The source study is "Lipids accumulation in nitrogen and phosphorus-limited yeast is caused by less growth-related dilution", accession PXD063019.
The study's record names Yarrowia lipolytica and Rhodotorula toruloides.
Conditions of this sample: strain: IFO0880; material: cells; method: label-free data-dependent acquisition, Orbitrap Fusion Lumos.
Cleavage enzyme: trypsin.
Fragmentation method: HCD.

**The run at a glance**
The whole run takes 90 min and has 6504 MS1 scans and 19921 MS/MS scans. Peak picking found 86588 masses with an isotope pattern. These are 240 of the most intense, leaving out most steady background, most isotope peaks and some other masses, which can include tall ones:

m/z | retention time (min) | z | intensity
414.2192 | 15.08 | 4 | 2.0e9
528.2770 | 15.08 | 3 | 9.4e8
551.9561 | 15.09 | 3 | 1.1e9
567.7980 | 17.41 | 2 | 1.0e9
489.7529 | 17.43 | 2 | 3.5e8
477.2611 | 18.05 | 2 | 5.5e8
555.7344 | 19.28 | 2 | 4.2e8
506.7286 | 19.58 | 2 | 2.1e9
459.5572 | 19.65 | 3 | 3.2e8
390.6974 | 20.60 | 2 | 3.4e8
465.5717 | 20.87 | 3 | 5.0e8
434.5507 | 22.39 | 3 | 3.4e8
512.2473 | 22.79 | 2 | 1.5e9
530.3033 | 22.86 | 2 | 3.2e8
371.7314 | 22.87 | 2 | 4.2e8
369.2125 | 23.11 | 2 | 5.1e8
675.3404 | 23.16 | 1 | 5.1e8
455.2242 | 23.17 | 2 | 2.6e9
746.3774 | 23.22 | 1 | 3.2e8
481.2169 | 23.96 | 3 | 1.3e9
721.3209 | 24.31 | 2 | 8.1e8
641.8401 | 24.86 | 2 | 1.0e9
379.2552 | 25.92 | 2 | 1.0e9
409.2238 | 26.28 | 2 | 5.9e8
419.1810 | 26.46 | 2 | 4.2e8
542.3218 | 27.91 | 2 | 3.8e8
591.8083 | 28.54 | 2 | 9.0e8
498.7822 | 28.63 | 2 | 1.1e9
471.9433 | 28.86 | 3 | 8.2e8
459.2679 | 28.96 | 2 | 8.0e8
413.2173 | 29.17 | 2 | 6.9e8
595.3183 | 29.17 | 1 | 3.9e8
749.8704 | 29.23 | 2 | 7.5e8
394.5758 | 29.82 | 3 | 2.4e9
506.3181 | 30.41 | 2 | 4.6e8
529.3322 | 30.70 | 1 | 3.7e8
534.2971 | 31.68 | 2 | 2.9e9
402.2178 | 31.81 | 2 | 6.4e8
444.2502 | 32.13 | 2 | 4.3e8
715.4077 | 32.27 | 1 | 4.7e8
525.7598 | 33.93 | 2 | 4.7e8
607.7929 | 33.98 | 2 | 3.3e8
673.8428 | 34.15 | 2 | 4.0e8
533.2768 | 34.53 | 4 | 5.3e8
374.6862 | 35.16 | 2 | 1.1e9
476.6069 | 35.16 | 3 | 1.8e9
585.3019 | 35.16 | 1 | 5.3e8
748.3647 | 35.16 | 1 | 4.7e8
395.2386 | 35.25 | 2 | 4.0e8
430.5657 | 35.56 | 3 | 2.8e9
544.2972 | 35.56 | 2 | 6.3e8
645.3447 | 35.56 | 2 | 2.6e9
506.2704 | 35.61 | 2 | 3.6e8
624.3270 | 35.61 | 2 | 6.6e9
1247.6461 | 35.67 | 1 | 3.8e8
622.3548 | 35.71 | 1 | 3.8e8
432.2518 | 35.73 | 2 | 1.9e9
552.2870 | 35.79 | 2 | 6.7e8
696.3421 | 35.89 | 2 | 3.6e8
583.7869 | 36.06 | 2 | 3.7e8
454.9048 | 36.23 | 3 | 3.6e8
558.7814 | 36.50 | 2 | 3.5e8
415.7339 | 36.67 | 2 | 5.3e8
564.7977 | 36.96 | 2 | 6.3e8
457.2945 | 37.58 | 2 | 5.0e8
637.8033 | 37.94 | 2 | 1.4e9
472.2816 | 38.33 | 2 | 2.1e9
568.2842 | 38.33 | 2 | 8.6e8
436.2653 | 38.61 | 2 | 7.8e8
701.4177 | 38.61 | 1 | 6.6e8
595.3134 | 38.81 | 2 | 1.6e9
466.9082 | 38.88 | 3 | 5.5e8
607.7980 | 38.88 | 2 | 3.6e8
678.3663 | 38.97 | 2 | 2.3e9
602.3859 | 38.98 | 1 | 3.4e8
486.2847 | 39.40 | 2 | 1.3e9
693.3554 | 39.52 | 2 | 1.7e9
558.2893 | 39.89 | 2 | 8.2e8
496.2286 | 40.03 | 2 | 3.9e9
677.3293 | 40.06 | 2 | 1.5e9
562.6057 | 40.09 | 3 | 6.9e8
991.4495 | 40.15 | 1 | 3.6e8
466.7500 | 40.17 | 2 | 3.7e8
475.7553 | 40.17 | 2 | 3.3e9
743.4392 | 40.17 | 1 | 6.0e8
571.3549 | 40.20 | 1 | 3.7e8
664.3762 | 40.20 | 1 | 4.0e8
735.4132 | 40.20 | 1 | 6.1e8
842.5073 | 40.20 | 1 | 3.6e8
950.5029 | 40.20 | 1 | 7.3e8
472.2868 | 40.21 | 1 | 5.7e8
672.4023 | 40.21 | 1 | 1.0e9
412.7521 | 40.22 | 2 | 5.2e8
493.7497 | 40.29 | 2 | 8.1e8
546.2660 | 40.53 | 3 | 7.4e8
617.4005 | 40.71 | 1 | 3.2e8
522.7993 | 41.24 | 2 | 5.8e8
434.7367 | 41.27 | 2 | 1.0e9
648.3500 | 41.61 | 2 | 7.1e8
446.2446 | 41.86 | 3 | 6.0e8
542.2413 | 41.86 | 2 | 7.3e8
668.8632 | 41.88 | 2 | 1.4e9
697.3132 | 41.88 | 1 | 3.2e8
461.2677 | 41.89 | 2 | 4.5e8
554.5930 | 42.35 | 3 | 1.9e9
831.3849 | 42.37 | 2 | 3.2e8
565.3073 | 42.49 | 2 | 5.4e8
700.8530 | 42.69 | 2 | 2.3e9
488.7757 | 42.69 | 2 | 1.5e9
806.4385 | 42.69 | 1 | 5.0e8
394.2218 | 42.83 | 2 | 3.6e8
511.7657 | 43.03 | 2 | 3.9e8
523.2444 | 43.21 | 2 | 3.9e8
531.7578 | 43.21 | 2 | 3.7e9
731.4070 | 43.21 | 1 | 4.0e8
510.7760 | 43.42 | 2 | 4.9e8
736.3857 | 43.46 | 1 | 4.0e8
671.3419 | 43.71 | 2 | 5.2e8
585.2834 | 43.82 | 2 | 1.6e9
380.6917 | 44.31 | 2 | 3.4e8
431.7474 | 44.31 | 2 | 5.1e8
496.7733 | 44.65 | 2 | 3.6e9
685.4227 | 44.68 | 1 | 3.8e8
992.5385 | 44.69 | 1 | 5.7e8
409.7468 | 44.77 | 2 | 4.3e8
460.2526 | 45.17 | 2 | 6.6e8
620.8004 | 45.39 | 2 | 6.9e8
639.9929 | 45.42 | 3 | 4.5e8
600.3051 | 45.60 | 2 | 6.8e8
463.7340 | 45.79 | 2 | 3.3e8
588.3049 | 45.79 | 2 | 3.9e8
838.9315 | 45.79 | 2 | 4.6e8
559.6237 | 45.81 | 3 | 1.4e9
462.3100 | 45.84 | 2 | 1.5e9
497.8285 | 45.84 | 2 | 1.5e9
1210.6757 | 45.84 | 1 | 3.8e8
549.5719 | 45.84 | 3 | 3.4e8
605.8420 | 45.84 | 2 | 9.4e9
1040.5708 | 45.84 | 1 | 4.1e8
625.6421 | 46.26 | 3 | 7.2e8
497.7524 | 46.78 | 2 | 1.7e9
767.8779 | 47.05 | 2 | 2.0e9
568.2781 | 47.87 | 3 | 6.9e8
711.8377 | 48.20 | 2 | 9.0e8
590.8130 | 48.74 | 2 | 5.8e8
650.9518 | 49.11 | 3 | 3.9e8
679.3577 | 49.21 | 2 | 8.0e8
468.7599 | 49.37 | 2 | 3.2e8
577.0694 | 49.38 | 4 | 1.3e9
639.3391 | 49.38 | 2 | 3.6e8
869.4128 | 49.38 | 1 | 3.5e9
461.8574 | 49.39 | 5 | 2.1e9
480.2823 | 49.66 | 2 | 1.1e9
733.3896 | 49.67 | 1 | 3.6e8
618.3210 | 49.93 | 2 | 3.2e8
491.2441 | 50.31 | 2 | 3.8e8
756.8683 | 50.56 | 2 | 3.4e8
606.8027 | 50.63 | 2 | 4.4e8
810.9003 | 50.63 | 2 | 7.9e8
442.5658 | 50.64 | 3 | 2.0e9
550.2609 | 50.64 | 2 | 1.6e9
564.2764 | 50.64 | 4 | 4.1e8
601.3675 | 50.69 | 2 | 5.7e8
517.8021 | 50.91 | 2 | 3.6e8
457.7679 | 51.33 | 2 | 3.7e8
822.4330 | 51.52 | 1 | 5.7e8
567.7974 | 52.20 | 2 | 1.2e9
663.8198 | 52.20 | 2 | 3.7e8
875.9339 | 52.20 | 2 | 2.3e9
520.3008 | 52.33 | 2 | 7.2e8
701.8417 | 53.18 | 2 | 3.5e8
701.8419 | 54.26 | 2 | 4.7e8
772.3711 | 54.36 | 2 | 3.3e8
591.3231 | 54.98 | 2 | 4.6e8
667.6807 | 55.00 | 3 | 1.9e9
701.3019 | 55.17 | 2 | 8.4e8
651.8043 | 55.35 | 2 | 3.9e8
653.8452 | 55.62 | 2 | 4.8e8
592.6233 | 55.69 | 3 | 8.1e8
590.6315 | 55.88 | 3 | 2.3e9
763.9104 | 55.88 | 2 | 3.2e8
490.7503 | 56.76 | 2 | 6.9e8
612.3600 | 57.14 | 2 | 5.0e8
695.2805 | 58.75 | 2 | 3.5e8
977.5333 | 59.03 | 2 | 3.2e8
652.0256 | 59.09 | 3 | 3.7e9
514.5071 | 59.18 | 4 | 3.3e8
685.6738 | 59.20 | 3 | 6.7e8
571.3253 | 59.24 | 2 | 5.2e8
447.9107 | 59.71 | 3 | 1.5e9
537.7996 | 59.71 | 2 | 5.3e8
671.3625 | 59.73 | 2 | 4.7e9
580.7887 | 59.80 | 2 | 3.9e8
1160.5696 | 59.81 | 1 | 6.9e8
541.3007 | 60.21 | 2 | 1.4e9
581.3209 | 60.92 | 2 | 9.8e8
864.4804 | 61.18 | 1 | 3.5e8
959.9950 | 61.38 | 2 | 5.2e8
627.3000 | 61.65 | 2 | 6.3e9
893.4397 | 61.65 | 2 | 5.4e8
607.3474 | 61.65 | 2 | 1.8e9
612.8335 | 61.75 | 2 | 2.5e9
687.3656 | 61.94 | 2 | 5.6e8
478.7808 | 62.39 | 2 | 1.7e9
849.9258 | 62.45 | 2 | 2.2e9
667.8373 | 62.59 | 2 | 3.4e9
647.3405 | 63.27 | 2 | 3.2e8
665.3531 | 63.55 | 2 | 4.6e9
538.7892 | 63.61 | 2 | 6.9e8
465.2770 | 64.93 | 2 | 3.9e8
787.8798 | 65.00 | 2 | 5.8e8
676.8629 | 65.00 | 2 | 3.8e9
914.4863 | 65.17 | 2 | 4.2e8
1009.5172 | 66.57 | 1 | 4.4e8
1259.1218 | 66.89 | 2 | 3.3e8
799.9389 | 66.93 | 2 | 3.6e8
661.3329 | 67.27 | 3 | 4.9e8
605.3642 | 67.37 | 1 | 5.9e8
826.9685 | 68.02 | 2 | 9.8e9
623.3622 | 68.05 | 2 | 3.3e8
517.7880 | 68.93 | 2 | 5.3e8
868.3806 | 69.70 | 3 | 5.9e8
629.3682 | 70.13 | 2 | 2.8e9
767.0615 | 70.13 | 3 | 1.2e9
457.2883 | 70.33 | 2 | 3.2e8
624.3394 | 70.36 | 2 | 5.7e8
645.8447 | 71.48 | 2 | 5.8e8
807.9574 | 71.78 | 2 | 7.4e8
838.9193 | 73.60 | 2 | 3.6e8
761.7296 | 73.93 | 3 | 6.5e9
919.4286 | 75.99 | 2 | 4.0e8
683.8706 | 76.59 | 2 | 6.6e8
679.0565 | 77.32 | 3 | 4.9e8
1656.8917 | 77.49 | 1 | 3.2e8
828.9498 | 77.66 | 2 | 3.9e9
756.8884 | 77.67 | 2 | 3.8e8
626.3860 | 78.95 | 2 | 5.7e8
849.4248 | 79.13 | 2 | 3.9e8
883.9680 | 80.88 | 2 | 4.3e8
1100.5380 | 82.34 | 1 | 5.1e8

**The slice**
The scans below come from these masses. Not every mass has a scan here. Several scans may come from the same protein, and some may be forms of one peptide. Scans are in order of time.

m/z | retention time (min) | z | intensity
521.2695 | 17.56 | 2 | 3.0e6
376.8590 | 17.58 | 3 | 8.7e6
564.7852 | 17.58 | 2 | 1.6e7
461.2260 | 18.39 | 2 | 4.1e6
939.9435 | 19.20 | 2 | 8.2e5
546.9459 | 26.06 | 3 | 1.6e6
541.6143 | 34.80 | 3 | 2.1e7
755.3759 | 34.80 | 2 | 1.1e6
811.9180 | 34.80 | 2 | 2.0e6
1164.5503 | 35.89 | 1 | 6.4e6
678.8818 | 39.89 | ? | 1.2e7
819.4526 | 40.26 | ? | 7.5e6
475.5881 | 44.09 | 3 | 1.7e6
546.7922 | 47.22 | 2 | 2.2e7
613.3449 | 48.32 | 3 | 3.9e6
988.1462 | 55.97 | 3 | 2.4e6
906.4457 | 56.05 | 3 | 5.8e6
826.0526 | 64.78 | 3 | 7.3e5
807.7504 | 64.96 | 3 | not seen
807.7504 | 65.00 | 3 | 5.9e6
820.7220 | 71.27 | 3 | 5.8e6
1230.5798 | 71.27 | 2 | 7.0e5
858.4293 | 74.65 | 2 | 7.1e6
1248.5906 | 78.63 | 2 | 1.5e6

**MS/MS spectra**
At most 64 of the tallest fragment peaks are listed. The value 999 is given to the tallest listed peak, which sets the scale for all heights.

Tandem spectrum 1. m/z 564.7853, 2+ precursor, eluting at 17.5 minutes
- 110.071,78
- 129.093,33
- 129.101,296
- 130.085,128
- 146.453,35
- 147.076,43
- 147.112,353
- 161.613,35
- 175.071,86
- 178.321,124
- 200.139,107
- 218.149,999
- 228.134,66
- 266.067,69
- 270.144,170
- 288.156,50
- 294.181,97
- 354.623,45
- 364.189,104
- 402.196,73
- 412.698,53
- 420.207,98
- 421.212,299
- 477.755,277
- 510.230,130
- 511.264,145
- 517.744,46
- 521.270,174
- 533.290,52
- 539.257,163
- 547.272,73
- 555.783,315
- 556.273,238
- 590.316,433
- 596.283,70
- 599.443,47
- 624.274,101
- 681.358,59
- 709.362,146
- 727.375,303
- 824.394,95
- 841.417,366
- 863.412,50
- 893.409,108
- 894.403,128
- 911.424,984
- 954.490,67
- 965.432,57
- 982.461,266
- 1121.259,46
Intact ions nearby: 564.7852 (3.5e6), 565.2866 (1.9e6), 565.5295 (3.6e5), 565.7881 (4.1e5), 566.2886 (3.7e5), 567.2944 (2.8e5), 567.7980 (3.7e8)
Likeliest peptide: SSINHGLSDAK [very high, 99%]
Annotation: 110.071 (imm. H); 129.101 (y1-H2O); 130.085 (y1-NH3); 147.076 (a2); 147.112 (y1); 175.071 (b2); 200.139 (y2-H2O); 218.149 (y2); 228.134 (internal-IN); 270.144 (b3-H2O); 288.156 (b3); 364.189 (y7++); 402.196 (b4); 412.698 (y8-NH3++); 420.207 (y4); 421.212 (y8++); 477.755 (y9++); 511.264 (a5); 521.270 (y10++); 533.290 (y5); 539.257 (b5); 555.783 (precursor-H2O++); 556.273 (precursor-NH3++); 590.316 (y6); 596.283 (b6); 709.362 (b7); 727.375 (y7); 824.394 (y8-NH3); 841.417 (y8); 893.409 (b9-H2O); 894.403 (b9-NH3); 911.424 (b9); 954.490 (y9); 965.432 (b10-NH3); 982.461 (b10)

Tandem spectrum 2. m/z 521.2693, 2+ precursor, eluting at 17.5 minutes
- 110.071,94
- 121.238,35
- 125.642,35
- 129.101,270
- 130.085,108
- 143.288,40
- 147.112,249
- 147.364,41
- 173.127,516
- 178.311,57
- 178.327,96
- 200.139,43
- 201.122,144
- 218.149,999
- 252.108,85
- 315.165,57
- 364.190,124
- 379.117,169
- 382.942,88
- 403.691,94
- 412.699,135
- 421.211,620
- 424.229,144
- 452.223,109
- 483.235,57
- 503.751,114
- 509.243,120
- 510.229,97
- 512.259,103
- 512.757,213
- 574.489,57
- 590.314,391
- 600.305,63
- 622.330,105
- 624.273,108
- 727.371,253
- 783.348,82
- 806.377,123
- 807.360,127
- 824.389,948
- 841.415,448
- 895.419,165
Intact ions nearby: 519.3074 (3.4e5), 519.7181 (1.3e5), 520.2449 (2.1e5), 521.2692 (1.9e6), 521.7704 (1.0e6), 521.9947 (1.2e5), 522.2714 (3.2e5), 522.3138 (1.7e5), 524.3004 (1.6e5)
Relative to scan 1, this peptide measures about 87.03 Da lighter. The two peak together, so the shorter may have broken off the longer in the ion source. The peaks in common include that scan's y1, y2, y6, y7, y7++, y8 and y8++. Shifted by that mass: that scan's b3 to 201.122 (b2 here), b4 to 315.165 (b3 here), b5 to 452.223 (b4 here), b6 to 509.243 (b5 here), b7 to 622.330 (b6 here).
Likeliest peptide: SINHGLSDAK [very high, 99%]
Annotation: 110.071 (imm. H); 129.101 (y1-H2O); 130.085 (y1-NH3); 147.112 (y1); 173.127 (a2); 200.139 (y2-H2O); 201.122 (b2); 218.149 (y2); 252.108 (internal-NH); 315.165 (b3); 364.190 (y7++); 403.691 (b8-H2O++); 412.699 (b8++); 421.211 (y8++); 424.229 (a4); 452.223 (b4); 509.243 (b5); 512.259 (precursor-H2O++); 512.757 (precursor-NH3++); 590.314 (y6); 622.330 (b6); 727.371 (y7); 806.377 (b8-H2O); 807.360 (b8-NH3); 824.389 (b8); 841.415 (y8); 895.419 (b9)

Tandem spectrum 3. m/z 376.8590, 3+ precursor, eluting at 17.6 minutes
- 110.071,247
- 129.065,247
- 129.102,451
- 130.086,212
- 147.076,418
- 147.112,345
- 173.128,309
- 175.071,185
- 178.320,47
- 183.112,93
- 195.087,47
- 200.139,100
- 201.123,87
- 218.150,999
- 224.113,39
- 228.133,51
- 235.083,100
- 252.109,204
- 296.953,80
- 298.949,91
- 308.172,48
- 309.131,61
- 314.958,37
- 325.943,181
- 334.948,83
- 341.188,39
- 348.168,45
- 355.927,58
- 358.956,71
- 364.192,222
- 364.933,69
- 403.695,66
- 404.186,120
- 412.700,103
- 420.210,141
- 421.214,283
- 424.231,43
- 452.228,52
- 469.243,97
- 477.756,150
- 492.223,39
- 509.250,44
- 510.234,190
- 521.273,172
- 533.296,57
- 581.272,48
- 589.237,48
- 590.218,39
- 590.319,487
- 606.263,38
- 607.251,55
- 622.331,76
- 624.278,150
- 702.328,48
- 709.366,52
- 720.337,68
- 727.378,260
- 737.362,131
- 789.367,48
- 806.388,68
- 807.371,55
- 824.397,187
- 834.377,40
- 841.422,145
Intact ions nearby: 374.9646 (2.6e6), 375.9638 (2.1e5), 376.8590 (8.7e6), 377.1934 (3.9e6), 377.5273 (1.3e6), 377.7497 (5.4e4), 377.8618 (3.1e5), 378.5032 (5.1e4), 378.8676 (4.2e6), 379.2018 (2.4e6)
The same neutral mass as scan 1, at another charge and at about the same time. Shared peaks include that scan's y5, y6, y7, y7++, y8, y8++, y9++ and y10++.
Likeliest peptide: SSINHGLSDAK [very high, 99%]
Annotation: 110.071 (imm. H); 129.102 (y1-H2O); 130.086 (y1-NH3); 147.076 (a2); 147.112 (y1); 175.071 (b2); 195.087 (internal-HG); 200.139 (y2-H2O); 201.123 (y2-NH3); 218.150 (y2); 224.113 (internal-NH-CO); 228.133 (internal-IN); 252.109 (internal-NH); 308.172 (internal-HGL); 309.131 (internal-NHG); 364.192 (y7++); 412.700 (y8-NH3++); 420.210 (y4); 421.214 (y8++); 452.228 (internal-SINH); 469.243 (y9-NH3++); 477.756 (y9++); 521.273 (y10++); 533.296 (y5); 590.319 (y6); 709.366 (b7); 727.378 (y7); 824.397 (y8-NH3); 841.422 (y8)

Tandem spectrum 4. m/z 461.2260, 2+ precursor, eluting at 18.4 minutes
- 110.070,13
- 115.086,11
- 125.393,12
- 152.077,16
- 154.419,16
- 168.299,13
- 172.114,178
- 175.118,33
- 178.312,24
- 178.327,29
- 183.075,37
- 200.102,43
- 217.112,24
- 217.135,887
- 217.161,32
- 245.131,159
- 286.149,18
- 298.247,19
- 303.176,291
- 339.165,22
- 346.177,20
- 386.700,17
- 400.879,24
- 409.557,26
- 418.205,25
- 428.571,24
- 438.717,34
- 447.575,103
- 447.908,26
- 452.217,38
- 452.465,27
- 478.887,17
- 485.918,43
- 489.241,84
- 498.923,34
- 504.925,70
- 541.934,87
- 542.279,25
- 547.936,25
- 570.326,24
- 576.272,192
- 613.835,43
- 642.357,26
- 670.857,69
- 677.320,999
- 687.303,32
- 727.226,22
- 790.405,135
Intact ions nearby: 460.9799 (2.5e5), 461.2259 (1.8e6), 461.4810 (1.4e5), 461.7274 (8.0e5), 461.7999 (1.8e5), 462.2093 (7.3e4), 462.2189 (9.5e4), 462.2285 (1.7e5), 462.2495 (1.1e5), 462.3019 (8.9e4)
Likeliest peptide: MITSADQR [very high, 99%]
Annotation: 175.118 (y1); 217.135 (a2); 245.131 (b2); 286.149 (y2-NH3); 303.176 (y2); 339.165 (y6++); 346.177 (b3); 386.700 (y7-H2O++); 418.205 (y3); 452.217 (precursor-H2O++); 489.241 (y4); 576.272 (y5); 677.320 (y6); 790.405 (y7)

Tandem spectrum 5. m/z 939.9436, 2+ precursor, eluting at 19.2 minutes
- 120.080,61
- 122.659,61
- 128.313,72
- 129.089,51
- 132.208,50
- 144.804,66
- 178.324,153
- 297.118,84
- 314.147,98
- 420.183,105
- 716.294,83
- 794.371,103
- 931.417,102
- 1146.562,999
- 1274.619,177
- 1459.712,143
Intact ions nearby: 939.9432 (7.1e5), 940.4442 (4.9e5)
Likeliest peptide: YQQGQQPAQQQQAYGR [high, 90%]
Annotation: 314.147 (internal-QQG); 420.183 (b3); 716.294 (b6-NH3); 794.371 (y14++); 931.417 (precursor-NH3++); 1146.562 (y10); 1274.619 (y11); 1459.712 (y13)

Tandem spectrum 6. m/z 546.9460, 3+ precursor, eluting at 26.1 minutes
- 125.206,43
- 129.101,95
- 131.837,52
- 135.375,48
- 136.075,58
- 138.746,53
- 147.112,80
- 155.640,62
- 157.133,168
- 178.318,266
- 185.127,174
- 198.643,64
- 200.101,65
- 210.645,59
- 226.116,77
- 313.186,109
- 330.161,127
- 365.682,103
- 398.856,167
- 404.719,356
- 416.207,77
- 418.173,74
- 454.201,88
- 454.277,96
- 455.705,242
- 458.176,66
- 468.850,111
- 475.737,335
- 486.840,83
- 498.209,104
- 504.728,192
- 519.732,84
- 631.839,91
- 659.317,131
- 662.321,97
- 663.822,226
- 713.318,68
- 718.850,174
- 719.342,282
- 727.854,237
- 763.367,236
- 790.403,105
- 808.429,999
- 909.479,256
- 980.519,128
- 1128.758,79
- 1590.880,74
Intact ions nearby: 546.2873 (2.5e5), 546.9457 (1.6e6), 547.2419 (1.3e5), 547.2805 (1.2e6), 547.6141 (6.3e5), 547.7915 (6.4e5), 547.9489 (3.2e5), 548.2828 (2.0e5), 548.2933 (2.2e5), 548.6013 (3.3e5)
Likeliest peptide: IAQAM[+15.9949]QATPQELGHK [very high, 99%]
Annotation: 129.101 (y1-H2O); 147.112 (y1); 157.133 (a2); 185.127 (b2); 200.101 (internal-AQ); 226.116 (internal-PQ); 313.186 (b3); 404.719 (y7++); 418.173 (internal-AQAM[+15.9949]); 454.277 (y4); 659.317 (b6); 662.321 (internal-PQELGH); 663.822 (y12++); 713.318 (b7-NH3); 718.850 (y13-H2O++); 719.342 (y13-NH3++); 727.854 (y13++); 763.367 (y14++); 808.429 (y7); 909.479 (y8); 980.519 (y9)

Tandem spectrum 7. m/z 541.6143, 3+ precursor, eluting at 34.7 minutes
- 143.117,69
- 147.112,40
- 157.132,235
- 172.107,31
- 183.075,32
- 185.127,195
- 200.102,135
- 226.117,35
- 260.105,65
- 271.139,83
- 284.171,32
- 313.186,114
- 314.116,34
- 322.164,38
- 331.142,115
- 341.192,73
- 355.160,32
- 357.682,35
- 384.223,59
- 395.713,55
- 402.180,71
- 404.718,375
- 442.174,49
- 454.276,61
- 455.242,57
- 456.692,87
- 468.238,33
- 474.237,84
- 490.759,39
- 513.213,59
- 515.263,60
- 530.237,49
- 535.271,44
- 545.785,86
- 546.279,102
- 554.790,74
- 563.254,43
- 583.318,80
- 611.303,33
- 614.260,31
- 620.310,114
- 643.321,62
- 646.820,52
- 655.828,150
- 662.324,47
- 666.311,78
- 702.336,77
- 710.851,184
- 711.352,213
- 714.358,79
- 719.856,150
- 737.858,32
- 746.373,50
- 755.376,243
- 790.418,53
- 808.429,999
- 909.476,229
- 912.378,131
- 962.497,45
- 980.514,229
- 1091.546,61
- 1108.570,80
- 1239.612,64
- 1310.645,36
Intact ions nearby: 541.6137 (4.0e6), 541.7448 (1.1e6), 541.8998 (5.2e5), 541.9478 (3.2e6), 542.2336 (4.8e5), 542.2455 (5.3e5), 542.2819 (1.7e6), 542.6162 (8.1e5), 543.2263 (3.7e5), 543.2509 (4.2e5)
Relative to scan 6, this peptide measures about 16.00 Da lighter. The peaks in common include that scan's b2, b3, y1, y4, y7, y7++, y8 and y9. Shifted by that mass, divided by the ion's charge: that scan's b6 to 643.321, y12++ to 655.828, y13++ to 719.856, y14++ to 755.376.
Likeliest peptide: IAQAMQATPQELGHK [very high, 99%]
Annotation: 147.112 (y1); 157.132 (a2); 172.107 (internal-AQ-CO); 185.127 (b2); 200.102 (internal-AQ); 226.117 (internal-PQ); 260.105 (internal-MQ); 271.139 (internal-AQA); 284.171 (y2); 313.186 (b3); 331.142 (internal-QAM); 341.192 (y3); 355.160 (internal-PQE); 384.223 (b4); 395.713 (y7-H2O++); 402.180 (internal-AQAM); 404.718 (y7++); 454.276 (y4); 455.242 (y8++); 490.759 (y9++); 515.263 (b5); 545.785 (y10-H2O++); 546.279 (y10-NH3++); 554.790 (y10++); 583.318 (y5); 611.303 (y11-H2O++); 620.310 (y11++); 643.321 (b6); 646.820 (y12-H2O++); 655.828 (y12++); 662.324 (internal-PQELGH); 710.851 (y13-H2O++); 711.352 (y13-H2O++ 13C); 714.358 (b7); 719.856 (y13++); 746.373 (y14-H2O++); 755.376 (y14++); 790.418 (y7-H2O); 808.429 (y7); 909.476 (y8); 962.497 (y9-H2O); 980.514 (y9); 1091.546 (y10-NH3); 1108.570 (y10); 1239.612 (y11); 1310.645 (y12)

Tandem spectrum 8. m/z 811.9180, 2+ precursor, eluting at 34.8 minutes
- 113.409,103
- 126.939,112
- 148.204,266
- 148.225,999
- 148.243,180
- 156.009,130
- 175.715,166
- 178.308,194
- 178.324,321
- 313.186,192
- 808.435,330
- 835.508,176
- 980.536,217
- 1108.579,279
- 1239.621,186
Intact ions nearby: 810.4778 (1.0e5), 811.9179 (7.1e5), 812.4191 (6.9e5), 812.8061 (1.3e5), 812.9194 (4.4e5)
Same neutral mass as scan 7, at another charge and at about the same time. The peaks in common include scan 7's b3, y7, y10 and y11.
Likeliest peptide: IAQAMQATPQELGHK [high, 90%]
Annotation: 313.186 (b3); 808.435 (y7); 1108.579 (y10); 1239.621 (y11)

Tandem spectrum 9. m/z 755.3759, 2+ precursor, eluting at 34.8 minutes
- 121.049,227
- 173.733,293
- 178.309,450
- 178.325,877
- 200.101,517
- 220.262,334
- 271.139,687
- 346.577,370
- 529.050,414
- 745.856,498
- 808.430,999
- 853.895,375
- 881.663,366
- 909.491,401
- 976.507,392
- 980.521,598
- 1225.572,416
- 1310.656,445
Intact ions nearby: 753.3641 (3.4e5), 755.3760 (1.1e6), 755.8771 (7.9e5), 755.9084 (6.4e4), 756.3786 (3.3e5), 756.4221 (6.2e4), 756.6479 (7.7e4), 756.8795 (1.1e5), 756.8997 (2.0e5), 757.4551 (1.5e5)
Against scan 7, this peptide measures about 113.08 Da lighter. The two peak together, so the shorter may have broken off the longer in the ion source. Shared peaks include that scan's y7, y8, y9 and y12. Moved by the same mass: that scan's b3 to 200.101 (b2 here), b4 to 271.139 (b3 here).
Likeliest peptide: AQAMQATPQELGHK [high, 90%]
Annotation: 200.101 (b2); 271.139 (b3); 808.430 (y7); 909.491 (y8); 980.521 (y9); 1310.656 (y12)

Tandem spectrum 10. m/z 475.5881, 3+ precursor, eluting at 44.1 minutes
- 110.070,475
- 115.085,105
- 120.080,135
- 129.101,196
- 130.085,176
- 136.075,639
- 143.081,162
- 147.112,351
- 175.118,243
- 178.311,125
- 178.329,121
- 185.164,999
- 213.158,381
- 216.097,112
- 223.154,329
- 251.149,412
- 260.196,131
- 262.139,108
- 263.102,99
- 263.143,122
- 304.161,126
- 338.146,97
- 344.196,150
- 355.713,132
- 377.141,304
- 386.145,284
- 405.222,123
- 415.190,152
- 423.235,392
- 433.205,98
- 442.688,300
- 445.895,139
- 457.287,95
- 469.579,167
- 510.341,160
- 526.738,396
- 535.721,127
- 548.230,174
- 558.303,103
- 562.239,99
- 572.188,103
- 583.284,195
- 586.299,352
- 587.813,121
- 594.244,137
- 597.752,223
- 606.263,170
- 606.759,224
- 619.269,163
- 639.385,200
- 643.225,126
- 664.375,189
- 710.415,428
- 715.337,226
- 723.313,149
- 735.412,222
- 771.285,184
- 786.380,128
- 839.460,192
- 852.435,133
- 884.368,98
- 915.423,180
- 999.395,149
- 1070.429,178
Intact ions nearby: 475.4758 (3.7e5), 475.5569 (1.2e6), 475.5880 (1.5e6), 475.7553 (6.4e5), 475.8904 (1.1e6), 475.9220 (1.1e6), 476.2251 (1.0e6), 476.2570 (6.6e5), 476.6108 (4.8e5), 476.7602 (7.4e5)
Likeliest peptide: HITAYEAEHLLK [very high, 99%]
Annotation: 110.070 (imm. H); 129.101 (y1-H2O); 130.085 (y1-NH3); 136.075 (imm. Y); 147.112 (y1); 223.154 (a2); 251.149 (b2); 260.196 (y2); 338.146 (internal-AEH); 355.713 (y6++); 405.222 (b4-H2O); 423.235 (b4); 469.579 (precursor-H2O+++); 510.341 (y4); 526.738 (b9++); 558.303 (a5); 583.284 (b10++); 586.299 (b5); 587.813 (y10++); 639.385 (y5); 710.415 (y6); 715.337 (b6); 786.380 (b7); 839.460 (y7); 915.423 (b8)

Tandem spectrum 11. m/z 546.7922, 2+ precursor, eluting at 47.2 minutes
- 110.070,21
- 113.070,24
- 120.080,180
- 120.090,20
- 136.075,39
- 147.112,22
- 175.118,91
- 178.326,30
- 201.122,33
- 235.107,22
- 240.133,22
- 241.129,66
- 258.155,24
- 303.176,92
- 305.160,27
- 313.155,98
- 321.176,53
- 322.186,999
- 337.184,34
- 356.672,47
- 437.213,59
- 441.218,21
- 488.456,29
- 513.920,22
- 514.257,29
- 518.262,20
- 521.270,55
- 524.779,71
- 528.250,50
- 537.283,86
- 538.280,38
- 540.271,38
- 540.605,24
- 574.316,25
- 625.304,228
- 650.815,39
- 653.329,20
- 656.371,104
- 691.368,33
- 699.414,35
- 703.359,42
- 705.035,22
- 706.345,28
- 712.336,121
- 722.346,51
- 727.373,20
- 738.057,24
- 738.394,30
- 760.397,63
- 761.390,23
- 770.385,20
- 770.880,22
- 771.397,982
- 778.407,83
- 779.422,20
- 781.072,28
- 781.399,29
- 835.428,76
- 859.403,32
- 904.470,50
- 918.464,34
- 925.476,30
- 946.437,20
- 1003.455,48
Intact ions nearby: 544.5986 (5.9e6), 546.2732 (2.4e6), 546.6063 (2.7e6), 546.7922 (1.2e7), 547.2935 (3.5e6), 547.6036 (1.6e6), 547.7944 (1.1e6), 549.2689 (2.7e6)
Likeliest peptide: TRLGLDDFR [moderate, 80%]
Annotation: 120.080 (imm. F); 175.118 (y1); 241.129 (b2-NH3); 258.155 (b2); 305.160 (y2-NH3); 322.186 (y2); 437.213 (y3); 538.280 (precursor-NH3++); 656.371 (b6); 722.346 (y6); 771.397 (b7); 835.428 (y7); 918.464 (b8)

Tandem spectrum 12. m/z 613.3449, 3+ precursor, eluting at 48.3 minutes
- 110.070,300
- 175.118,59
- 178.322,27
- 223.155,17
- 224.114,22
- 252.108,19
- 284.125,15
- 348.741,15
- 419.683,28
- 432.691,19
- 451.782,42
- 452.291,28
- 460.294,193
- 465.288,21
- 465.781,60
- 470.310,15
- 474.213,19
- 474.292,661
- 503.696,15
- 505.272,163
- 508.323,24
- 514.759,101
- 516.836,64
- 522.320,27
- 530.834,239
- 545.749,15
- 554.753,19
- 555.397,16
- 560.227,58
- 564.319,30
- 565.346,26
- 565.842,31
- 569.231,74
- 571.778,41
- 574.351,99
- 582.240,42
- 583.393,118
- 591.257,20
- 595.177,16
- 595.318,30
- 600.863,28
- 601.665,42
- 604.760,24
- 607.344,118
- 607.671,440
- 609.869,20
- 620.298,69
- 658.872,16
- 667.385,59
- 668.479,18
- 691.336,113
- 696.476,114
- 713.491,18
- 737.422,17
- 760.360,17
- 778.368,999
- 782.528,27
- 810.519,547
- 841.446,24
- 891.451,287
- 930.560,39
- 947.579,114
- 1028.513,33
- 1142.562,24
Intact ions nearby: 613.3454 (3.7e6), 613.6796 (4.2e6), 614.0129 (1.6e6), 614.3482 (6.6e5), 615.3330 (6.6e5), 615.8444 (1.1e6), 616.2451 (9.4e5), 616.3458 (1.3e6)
Likeliest peptide: RVTLLINHISADGTATR [very high, 99%]
Annotation: 110.070 (imm. H); 175.118 (y1); 224.114 (internal-NH-CO); 252.108 (internal-NH); 348.741 (b6++); 465.288 (b8-H2O++); 465.781 (b8-NH3++); 470.310 (b4); 474.292 (b8++); 505.272 (y5); 514.759 (y10++); 522.320 (b9-NH3++); 530.834 (b9++); 555.397 (a5); 565.346 (b10-H2O++); 565.842 (b10-NH3++); 571.778 (y11++); 574.351 (b10++); 583.393 (b5); 600.863 (b11-H2O++); 607.344 (precursor-H2O+++); 607.671 (precursor-NH3+++); 609.869 (b11++); 620.298 (y6); 658.872 (b12-NH3++); 667.385 (b12++); 668.479 (a6); 691.336 (y7); 696.476 (b6); 760.360 (y8-H2O); 778.368 (y8); 782.528 (a7); 810.519 (b7); 891.451 (y9); 947.579 (b8); 1028.513 (y10); 1142.562 (y11)

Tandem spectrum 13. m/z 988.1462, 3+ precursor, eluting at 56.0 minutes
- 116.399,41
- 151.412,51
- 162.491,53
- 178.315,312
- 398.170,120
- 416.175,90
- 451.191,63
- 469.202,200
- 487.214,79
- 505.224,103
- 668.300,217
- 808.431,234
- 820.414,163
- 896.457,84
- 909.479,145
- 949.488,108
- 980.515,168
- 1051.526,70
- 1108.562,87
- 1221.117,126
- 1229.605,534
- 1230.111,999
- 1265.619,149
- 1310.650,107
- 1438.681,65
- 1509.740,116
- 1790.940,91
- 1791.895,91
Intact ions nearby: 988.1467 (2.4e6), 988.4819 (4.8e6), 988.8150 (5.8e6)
Compared with scan 7, the neutral mass is about 1339.60 Da heavier. Shared peaks include that scan's y7, y8, y9, y10 and y12.
Likeliest peptide: ASSSTAPADQQQPAIAQAMQATPQELGHK [high, 90%]
Annotation: 416.175 (b5-H2O); 487.214 (b6-H2O); 505.224 (b6); 668.300 (internal-PADQQQ); 808.431 (y7); 909.479 (y8); 980.515 (y9); 1108.562 (y10); 1229.605 (y23++); 1230.111 (y23++ 13C); 1310.650 (y12); 1509.740 (y14); 1790.940 (y17)

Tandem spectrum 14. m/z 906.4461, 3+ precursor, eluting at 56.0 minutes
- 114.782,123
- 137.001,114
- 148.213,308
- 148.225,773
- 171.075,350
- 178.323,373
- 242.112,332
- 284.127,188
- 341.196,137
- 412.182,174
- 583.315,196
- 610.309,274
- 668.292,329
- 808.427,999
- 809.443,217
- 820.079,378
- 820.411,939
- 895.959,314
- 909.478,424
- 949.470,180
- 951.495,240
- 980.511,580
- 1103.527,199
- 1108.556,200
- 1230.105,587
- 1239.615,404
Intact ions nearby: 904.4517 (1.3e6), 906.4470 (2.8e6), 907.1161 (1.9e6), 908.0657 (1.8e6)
Relative to scan 13, the neutral mass is about 245.10 Da lighter. Recurring here: scan 13's y7, y8, y9 and y10.
Likeliest peptide: STAPADQQQPAIAQAMQATPQELGHK [high, 90%]
Annotation: 171.075 (b2-H2O); 242.112 (b3-H2O); 341.196 (y3); 412.182 (internal-PADQ); 583.315 (y5); 668.292 (internal-PADQQQ); 808.427 (y7); 895.959 (y17++); 909.478 (y8); 951.495 (y18-NH3++); 980.511 (y9); 1108.556 (y10); 1239.615 (y11)

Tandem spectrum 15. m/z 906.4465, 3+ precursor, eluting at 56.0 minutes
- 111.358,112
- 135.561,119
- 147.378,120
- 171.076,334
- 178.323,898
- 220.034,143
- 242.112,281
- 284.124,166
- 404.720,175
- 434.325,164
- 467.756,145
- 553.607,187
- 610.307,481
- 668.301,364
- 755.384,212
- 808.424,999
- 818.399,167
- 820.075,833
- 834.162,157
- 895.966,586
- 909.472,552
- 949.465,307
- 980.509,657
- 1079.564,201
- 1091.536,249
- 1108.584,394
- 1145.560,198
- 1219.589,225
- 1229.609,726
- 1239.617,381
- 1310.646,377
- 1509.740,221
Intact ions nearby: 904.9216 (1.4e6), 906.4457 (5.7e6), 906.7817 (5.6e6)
Same precursor as scan 14 and at about the same time. The peaks in common include scan 14's y7, y8, y9, y11 and y17++.
Likeliest peptide: STAPADQQQPAIAQAMQATPQELGHK [high, 90%]
Annotation: 171.076 (b2-H2O); 242.112 (b3-H2O); 284.124 (internal-PAD); 404.720 (y7++); 668.301 (internal-PADQQQ); 755.384 (y14++); 808.424 (y7); 820.075 (y23+++); 895.966 (y17++); 909.472 (y8); 980.509 (y9); 1091.536 (y10-NH3); 1108.584 (y10); 1145.560 (y21++); 1229.609 (y23++); 1239.617 (y11); 1310.646 (y12); 1509.740 (y14)

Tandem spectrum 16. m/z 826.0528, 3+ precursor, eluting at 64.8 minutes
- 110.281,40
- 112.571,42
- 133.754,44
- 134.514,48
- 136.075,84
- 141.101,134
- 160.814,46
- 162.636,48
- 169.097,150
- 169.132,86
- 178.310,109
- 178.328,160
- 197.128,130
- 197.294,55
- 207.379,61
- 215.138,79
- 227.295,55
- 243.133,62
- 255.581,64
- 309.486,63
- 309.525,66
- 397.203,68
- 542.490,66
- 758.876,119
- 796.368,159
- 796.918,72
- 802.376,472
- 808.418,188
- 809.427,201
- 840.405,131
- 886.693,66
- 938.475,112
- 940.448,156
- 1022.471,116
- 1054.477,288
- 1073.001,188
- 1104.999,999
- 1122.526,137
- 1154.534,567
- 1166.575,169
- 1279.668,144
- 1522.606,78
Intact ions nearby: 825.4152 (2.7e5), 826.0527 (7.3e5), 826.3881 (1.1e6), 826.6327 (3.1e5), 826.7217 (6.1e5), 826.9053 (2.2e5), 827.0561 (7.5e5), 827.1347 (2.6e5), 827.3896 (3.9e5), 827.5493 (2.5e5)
Likeliest peptide: APVTC[+125.0477]AEYGDRYTLM[+15.9949]GPLSYK [high, 90%]
Annotation: 136.075 (imm. Y); 141.101 (a2); 169.097 (b2); 169.132 (internal-PV-CO); 197.128 (internal-PV); 215.138 (internal-TL); 397.203 (y3); 758.876 (y13++); 802.376 (y20+++); 840.405 (y14++); 940.448 (y16++); 1022.471 (y17-CH4SO++); 1054.477 (y17++); 1073.001 (y18-CH4SO++); 1104.999 (y18++); 1154.534 (y19++)

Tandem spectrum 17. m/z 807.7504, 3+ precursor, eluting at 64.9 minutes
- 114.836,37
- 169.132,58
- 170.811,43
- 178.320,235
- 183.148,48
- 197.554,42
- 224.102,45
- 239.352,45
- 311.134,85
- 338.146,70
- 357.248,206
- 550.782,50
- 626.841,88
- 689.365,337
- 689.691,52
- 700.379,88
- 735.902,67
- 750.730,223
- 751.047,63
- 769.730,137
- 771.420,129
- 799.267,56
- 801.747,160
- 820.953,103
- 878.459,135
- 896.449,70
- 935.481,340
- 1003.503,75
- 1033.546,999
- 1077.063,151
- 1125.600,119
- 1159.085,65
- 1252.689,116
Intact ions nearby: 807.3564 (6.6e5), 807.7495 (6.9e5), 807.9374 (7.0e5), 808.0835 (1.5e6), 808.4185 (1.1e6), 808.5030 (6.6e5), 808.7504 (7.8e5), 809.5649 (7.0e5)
Likeliest peptide: NGPSPVNDVAAFPPTREDSIPIK [very high, 99%]
Annotation: 338.146 (b4-H2O); 357.248 (y3); 626.841 (y11++); 700.379 (y12++); 735.902 (y13++); 750.730 (y21+++); 769.730 (y22+++); 771.420 (y14++); 801.747 (precursor-H2O+++); 820.953 (y15++); 878.459 (y16++); 935.481 (y17++); 1033.546 (y19++); 1077.063 (y20++); 1125.600 (y21++); 1252.689 (y11)

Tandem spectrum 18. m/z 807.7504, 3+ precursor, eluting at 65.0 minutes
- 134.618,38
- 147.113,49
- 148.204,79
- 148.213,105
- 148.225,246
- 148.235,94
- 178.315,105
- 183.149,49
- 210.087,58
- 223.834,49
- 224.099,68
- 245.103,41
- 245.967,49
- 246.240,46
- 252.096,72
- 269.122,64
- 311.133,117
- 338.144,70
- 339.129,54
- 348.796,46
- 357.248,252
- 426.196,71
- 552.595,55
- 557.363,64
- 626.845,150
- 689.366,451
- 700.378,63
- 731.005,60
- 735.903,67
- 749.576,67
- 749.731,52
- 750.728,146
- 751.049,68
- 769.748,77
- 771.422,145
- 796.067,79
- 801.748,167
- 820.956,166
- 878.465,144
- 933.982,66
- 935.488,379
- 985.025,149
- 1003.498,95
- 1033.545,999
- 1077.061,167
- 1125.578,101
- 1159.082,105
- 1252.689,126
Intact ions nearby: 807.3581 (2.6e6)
Same precursor as scan 17 and at about the same time. Shared peaks include that scan's y14++, y15++, y16++, y17++, y19++, y20++, y21++ and y21+++.
Likeliest peptide: NGPSPVNDVAAFPPTREDSIPIK [very high, 99%]
Annotation: 147.113 (y1); 252.096 (b3-NH3); 269.122 (b3); 338.144 (b4-H2O); 339.129 (b4-NH3); 357.248 (y3); 426.196 (internal-PVND); 557.363 (y5); 626.845 (y11++); 700.378 (y12++); 735.903 (y13++); 750.728 (y21+++); 771.422 (y14++); 801.748 (precursor-H2O+++); 820.956 (y15++); 878.465 (y16++); 935.488 (y17++); 985.025 (y18++); 1033.545 (y19++); 1077.061 (y20++); 1125.578 (y21++); 1252.689 (y11)

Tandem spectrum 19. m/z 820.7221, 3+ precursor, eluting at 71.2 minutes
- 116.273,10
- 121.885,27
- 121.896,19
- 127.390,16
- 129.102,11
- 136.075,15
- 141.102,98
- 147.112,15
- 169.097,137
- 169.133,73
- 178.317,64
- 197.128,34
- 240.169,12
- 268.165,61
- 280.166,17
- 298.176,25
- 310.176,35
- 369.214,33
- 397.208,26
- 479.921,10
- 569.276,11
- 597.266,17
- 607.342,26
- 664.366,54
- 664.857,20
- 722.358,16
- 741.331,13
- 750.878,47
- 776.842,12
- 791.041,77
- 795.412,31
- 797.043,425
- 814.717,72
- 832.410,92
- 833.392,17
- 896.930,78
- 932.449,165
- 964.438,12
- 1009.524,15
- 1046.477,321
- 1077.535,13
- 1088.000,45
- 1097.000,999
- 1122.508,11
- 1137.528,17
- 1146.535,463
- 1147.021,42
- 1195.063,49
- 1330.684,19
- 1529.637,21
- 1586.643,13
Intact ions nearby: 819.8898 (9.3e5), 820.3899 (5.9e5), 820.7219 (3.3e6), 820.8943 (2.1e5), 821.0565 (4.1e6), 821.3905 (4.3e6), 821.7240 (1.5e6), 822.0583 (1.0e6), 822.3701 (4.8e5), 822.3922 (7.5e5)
Against scan 16, the neutral mass is about 15.99 Da lighter. Shared peaks include that scan's b2 and y3. Moved by the same mass, divided by the ion's charge: that scan's y13++ to 750.878, y14++ to 832.410, y16++ to 932.449, y17++ to 1046.477, y18++ to 1097.000.
Likeliest peptide: APVTC[+125.0477]AEYGDRYTLMGPLSYK [very high, 99%]
Annotation: 129.102 (y1-H2O); 136.075 (imm. Y); 141.102 (a2); 147.112 (y1); 169.097 (b2); 169.133 (internal-PV-CO); 197.128 (internal-PV); 240.169 (a3); 268.165 (b3); 280.166 (internal-PVT-H2O); 298.176 (internal-PVT); 310.176 (y2); 369.214 (b4); 397.208 (y3); 569.276 (a5); 597.266 (b5); 607.342 (y5); 664.366 (y6); 664.857 (y11++); 750.878 (y13++); 776.842 (b13++); 795.412 (y7); 797.043 (y20+++); 814.717 (precursor-H2O+++); 832.410 (y14++); 896.930 (y15++); 932.449 (y16++); 1046.477 (y17++); 1088.000 (y18-H2O++); 1097.000 (y18++); 1137.528 (y19-H2O++); 1146.535 (y19++); 1195.063 (y20++)

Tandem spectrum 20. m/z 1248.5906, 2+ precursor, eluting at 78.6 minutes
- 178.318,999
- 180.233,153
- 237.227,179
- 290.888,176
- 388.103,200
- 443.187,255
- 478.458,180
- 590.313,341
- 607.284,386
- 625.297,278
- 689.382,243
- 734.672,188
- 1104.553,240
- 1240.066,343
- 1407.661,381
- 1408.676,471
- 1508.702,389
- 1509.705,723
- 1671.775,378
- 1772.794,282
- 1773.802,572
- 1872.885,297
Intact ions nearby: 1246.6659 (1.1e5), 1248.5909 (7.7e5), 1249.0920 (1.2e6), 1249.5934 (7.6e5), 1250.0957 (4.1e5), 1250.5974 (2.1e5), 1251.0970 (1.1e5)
Likeliest peptide: SLGYGFVTYTSESDAASAVSQLDK [high, 90%]
Annotation: 590.313 (y5); 607.284 (b6-H2O); 625.297 (b6); 689.382 (y6); 1104.553 (y11); 1240.066 (precursor-NH3++); 1407.661 (y14); 1408.676 (y14 13C); 1508.702 (y15); 1671.775 (y16); 1772.794 (y17); 1773.802 (y17 13C)

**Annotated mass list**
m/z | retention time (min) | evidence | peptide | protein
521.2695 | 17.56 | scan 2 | SINHGLSDAK | Poly(A) polymerase (A0A0K3CPF2)
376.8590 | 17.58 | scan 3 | SSINHGLSDAK | Poly(A) polymerase (A0A0K3CPF2)
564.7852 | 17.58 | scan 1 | SSINHGLSDAK | Poly(A) polymerase (A0A0K3CPF2)
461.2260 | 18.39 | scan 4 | MITSADQR | Serine/threonine-protein kinase CBK1 (A0A2T0A0Q5)
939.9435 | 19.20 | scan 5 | YQQGQQPAQQQQAYGR | Serine/threonine-protein kinase CBK1 (A0A2T0A0Q5)
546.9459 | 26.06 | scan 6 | IAQAM[+15.9949]QATPQELGHK | FGENESH: predicted gene_12.179 protein (A0A0K3CMF4)
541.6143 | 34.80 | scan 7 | IAQAMQATPQELGHK | FGENESH: predicted gene_12.179 protein (A0A0K3CMF4)
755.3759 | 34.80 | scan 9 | AQAMQATPQELGHK | FGENESH: predicted gene_12.179 protein (A0A0K3CMF4)
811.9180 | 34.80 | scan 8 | IAQAMQATPQELGHK | FGENESH: predicted gene_12.179 protein (A0A0K3CMF4)
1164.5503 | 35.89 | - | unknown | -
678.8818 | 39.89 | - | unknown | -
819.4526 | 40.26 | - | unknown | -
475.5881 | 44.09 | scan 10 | HITAYEAEHLLK | Glycogen [starch] synthase (A0A2T0A2L6)
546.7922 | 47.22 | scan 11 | TRLGLDDFR (uncertain) | Serine/threonine-protein kinase CBK1 (A0A2T0A0Q5), if the peptide is right
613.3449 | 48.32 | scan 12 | RVTLLINHISADGTATR | Alcohol acetyltransferase (A0A2T0AAA6)
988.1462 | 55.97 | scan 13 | ASSSTAPADQQQPAIAQAMQATPQELGHK | FGENESH: predicted gene_12.179 protein (A0A0K3CMF4)
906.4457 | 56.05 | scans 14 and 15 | STAPADQQQPAIAQAMQATPQELGHK | FGENESH: predicted gene_12.179 protein (A0A0K3CMF4)
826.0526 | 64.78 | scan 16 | APVTC[+125.0477]AEYGDRYTLM[+15.9949]GPLSYK | Glycogen [starch] synthase (A0A2T0A2L6)
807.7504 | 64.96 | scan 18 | NGPSPVNDVAAFPPTREDSIPIK | Alcohol acetyltransferase (A0A2T0AAA6)
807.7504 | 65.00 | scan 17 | NGPSPVNDVAAFPPTREDSIPIK | Alcohol acetyltransferase (A0A2T0AAA6)
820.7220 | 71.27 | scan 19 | APVTC[+125.0477]AEYGDRYTLMGPLSYK | Glycogen [starch] synthase (A0A2T0A2L6)
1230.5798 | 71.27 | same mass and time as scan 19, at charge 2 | APVTC[+125.0477]AEYGDRYTLMGPLSYK | Glycogen [starch] synthase (A0A2T0A2L6)
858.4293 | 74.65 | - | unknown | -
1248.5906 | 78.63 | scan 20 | SLGYGFVTYTSESDAASAVSQLDK | FGENESH: predicted gene_12.179 protein (A0A0K3CMF4)

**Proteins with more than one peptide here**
- Scans 1, 2 and 3: 2 peptides of Poly(A) polymerase (FGENESH: predicted gene_9.278, A0A0K3CPF2). These scans cover residues 65-75 of its 703 residues.
- Scans 4 and 5: 2 peptides of Serine/threonine-protein kinase CBK1 (AAT19DRAFT_9701, A0A2T0A0Q5). These scans cover residues 14-29 and 465-472 of its 559 residues. Scan 11 may belong here too.
- Scans 6, 7, 8, 9, 13, 14, 15 and 20: 5 peptides of FGENESH: predicted gene_12.179 protein (FGENESH: predicted gene_12.179, A0A0K3CMF4). These scans cover residues 9-37 and 74-97 of its 390 residues.
- Scans 10, 16 and 19: 2 peptides of Glycogen [starch] synthase (AAT19DRAFT_9596, A0A2T0A2L6). These scans cover residues 34-54 and 259-270 of its 755 residues.
- Scans 12, 17 and 18: 2 peptides of Alcohol acetyltransferase (AAT19DRAFT_13960, A0A2T0AAA6). These scans cover residues 128-144 and 156-178 of its 470 residues.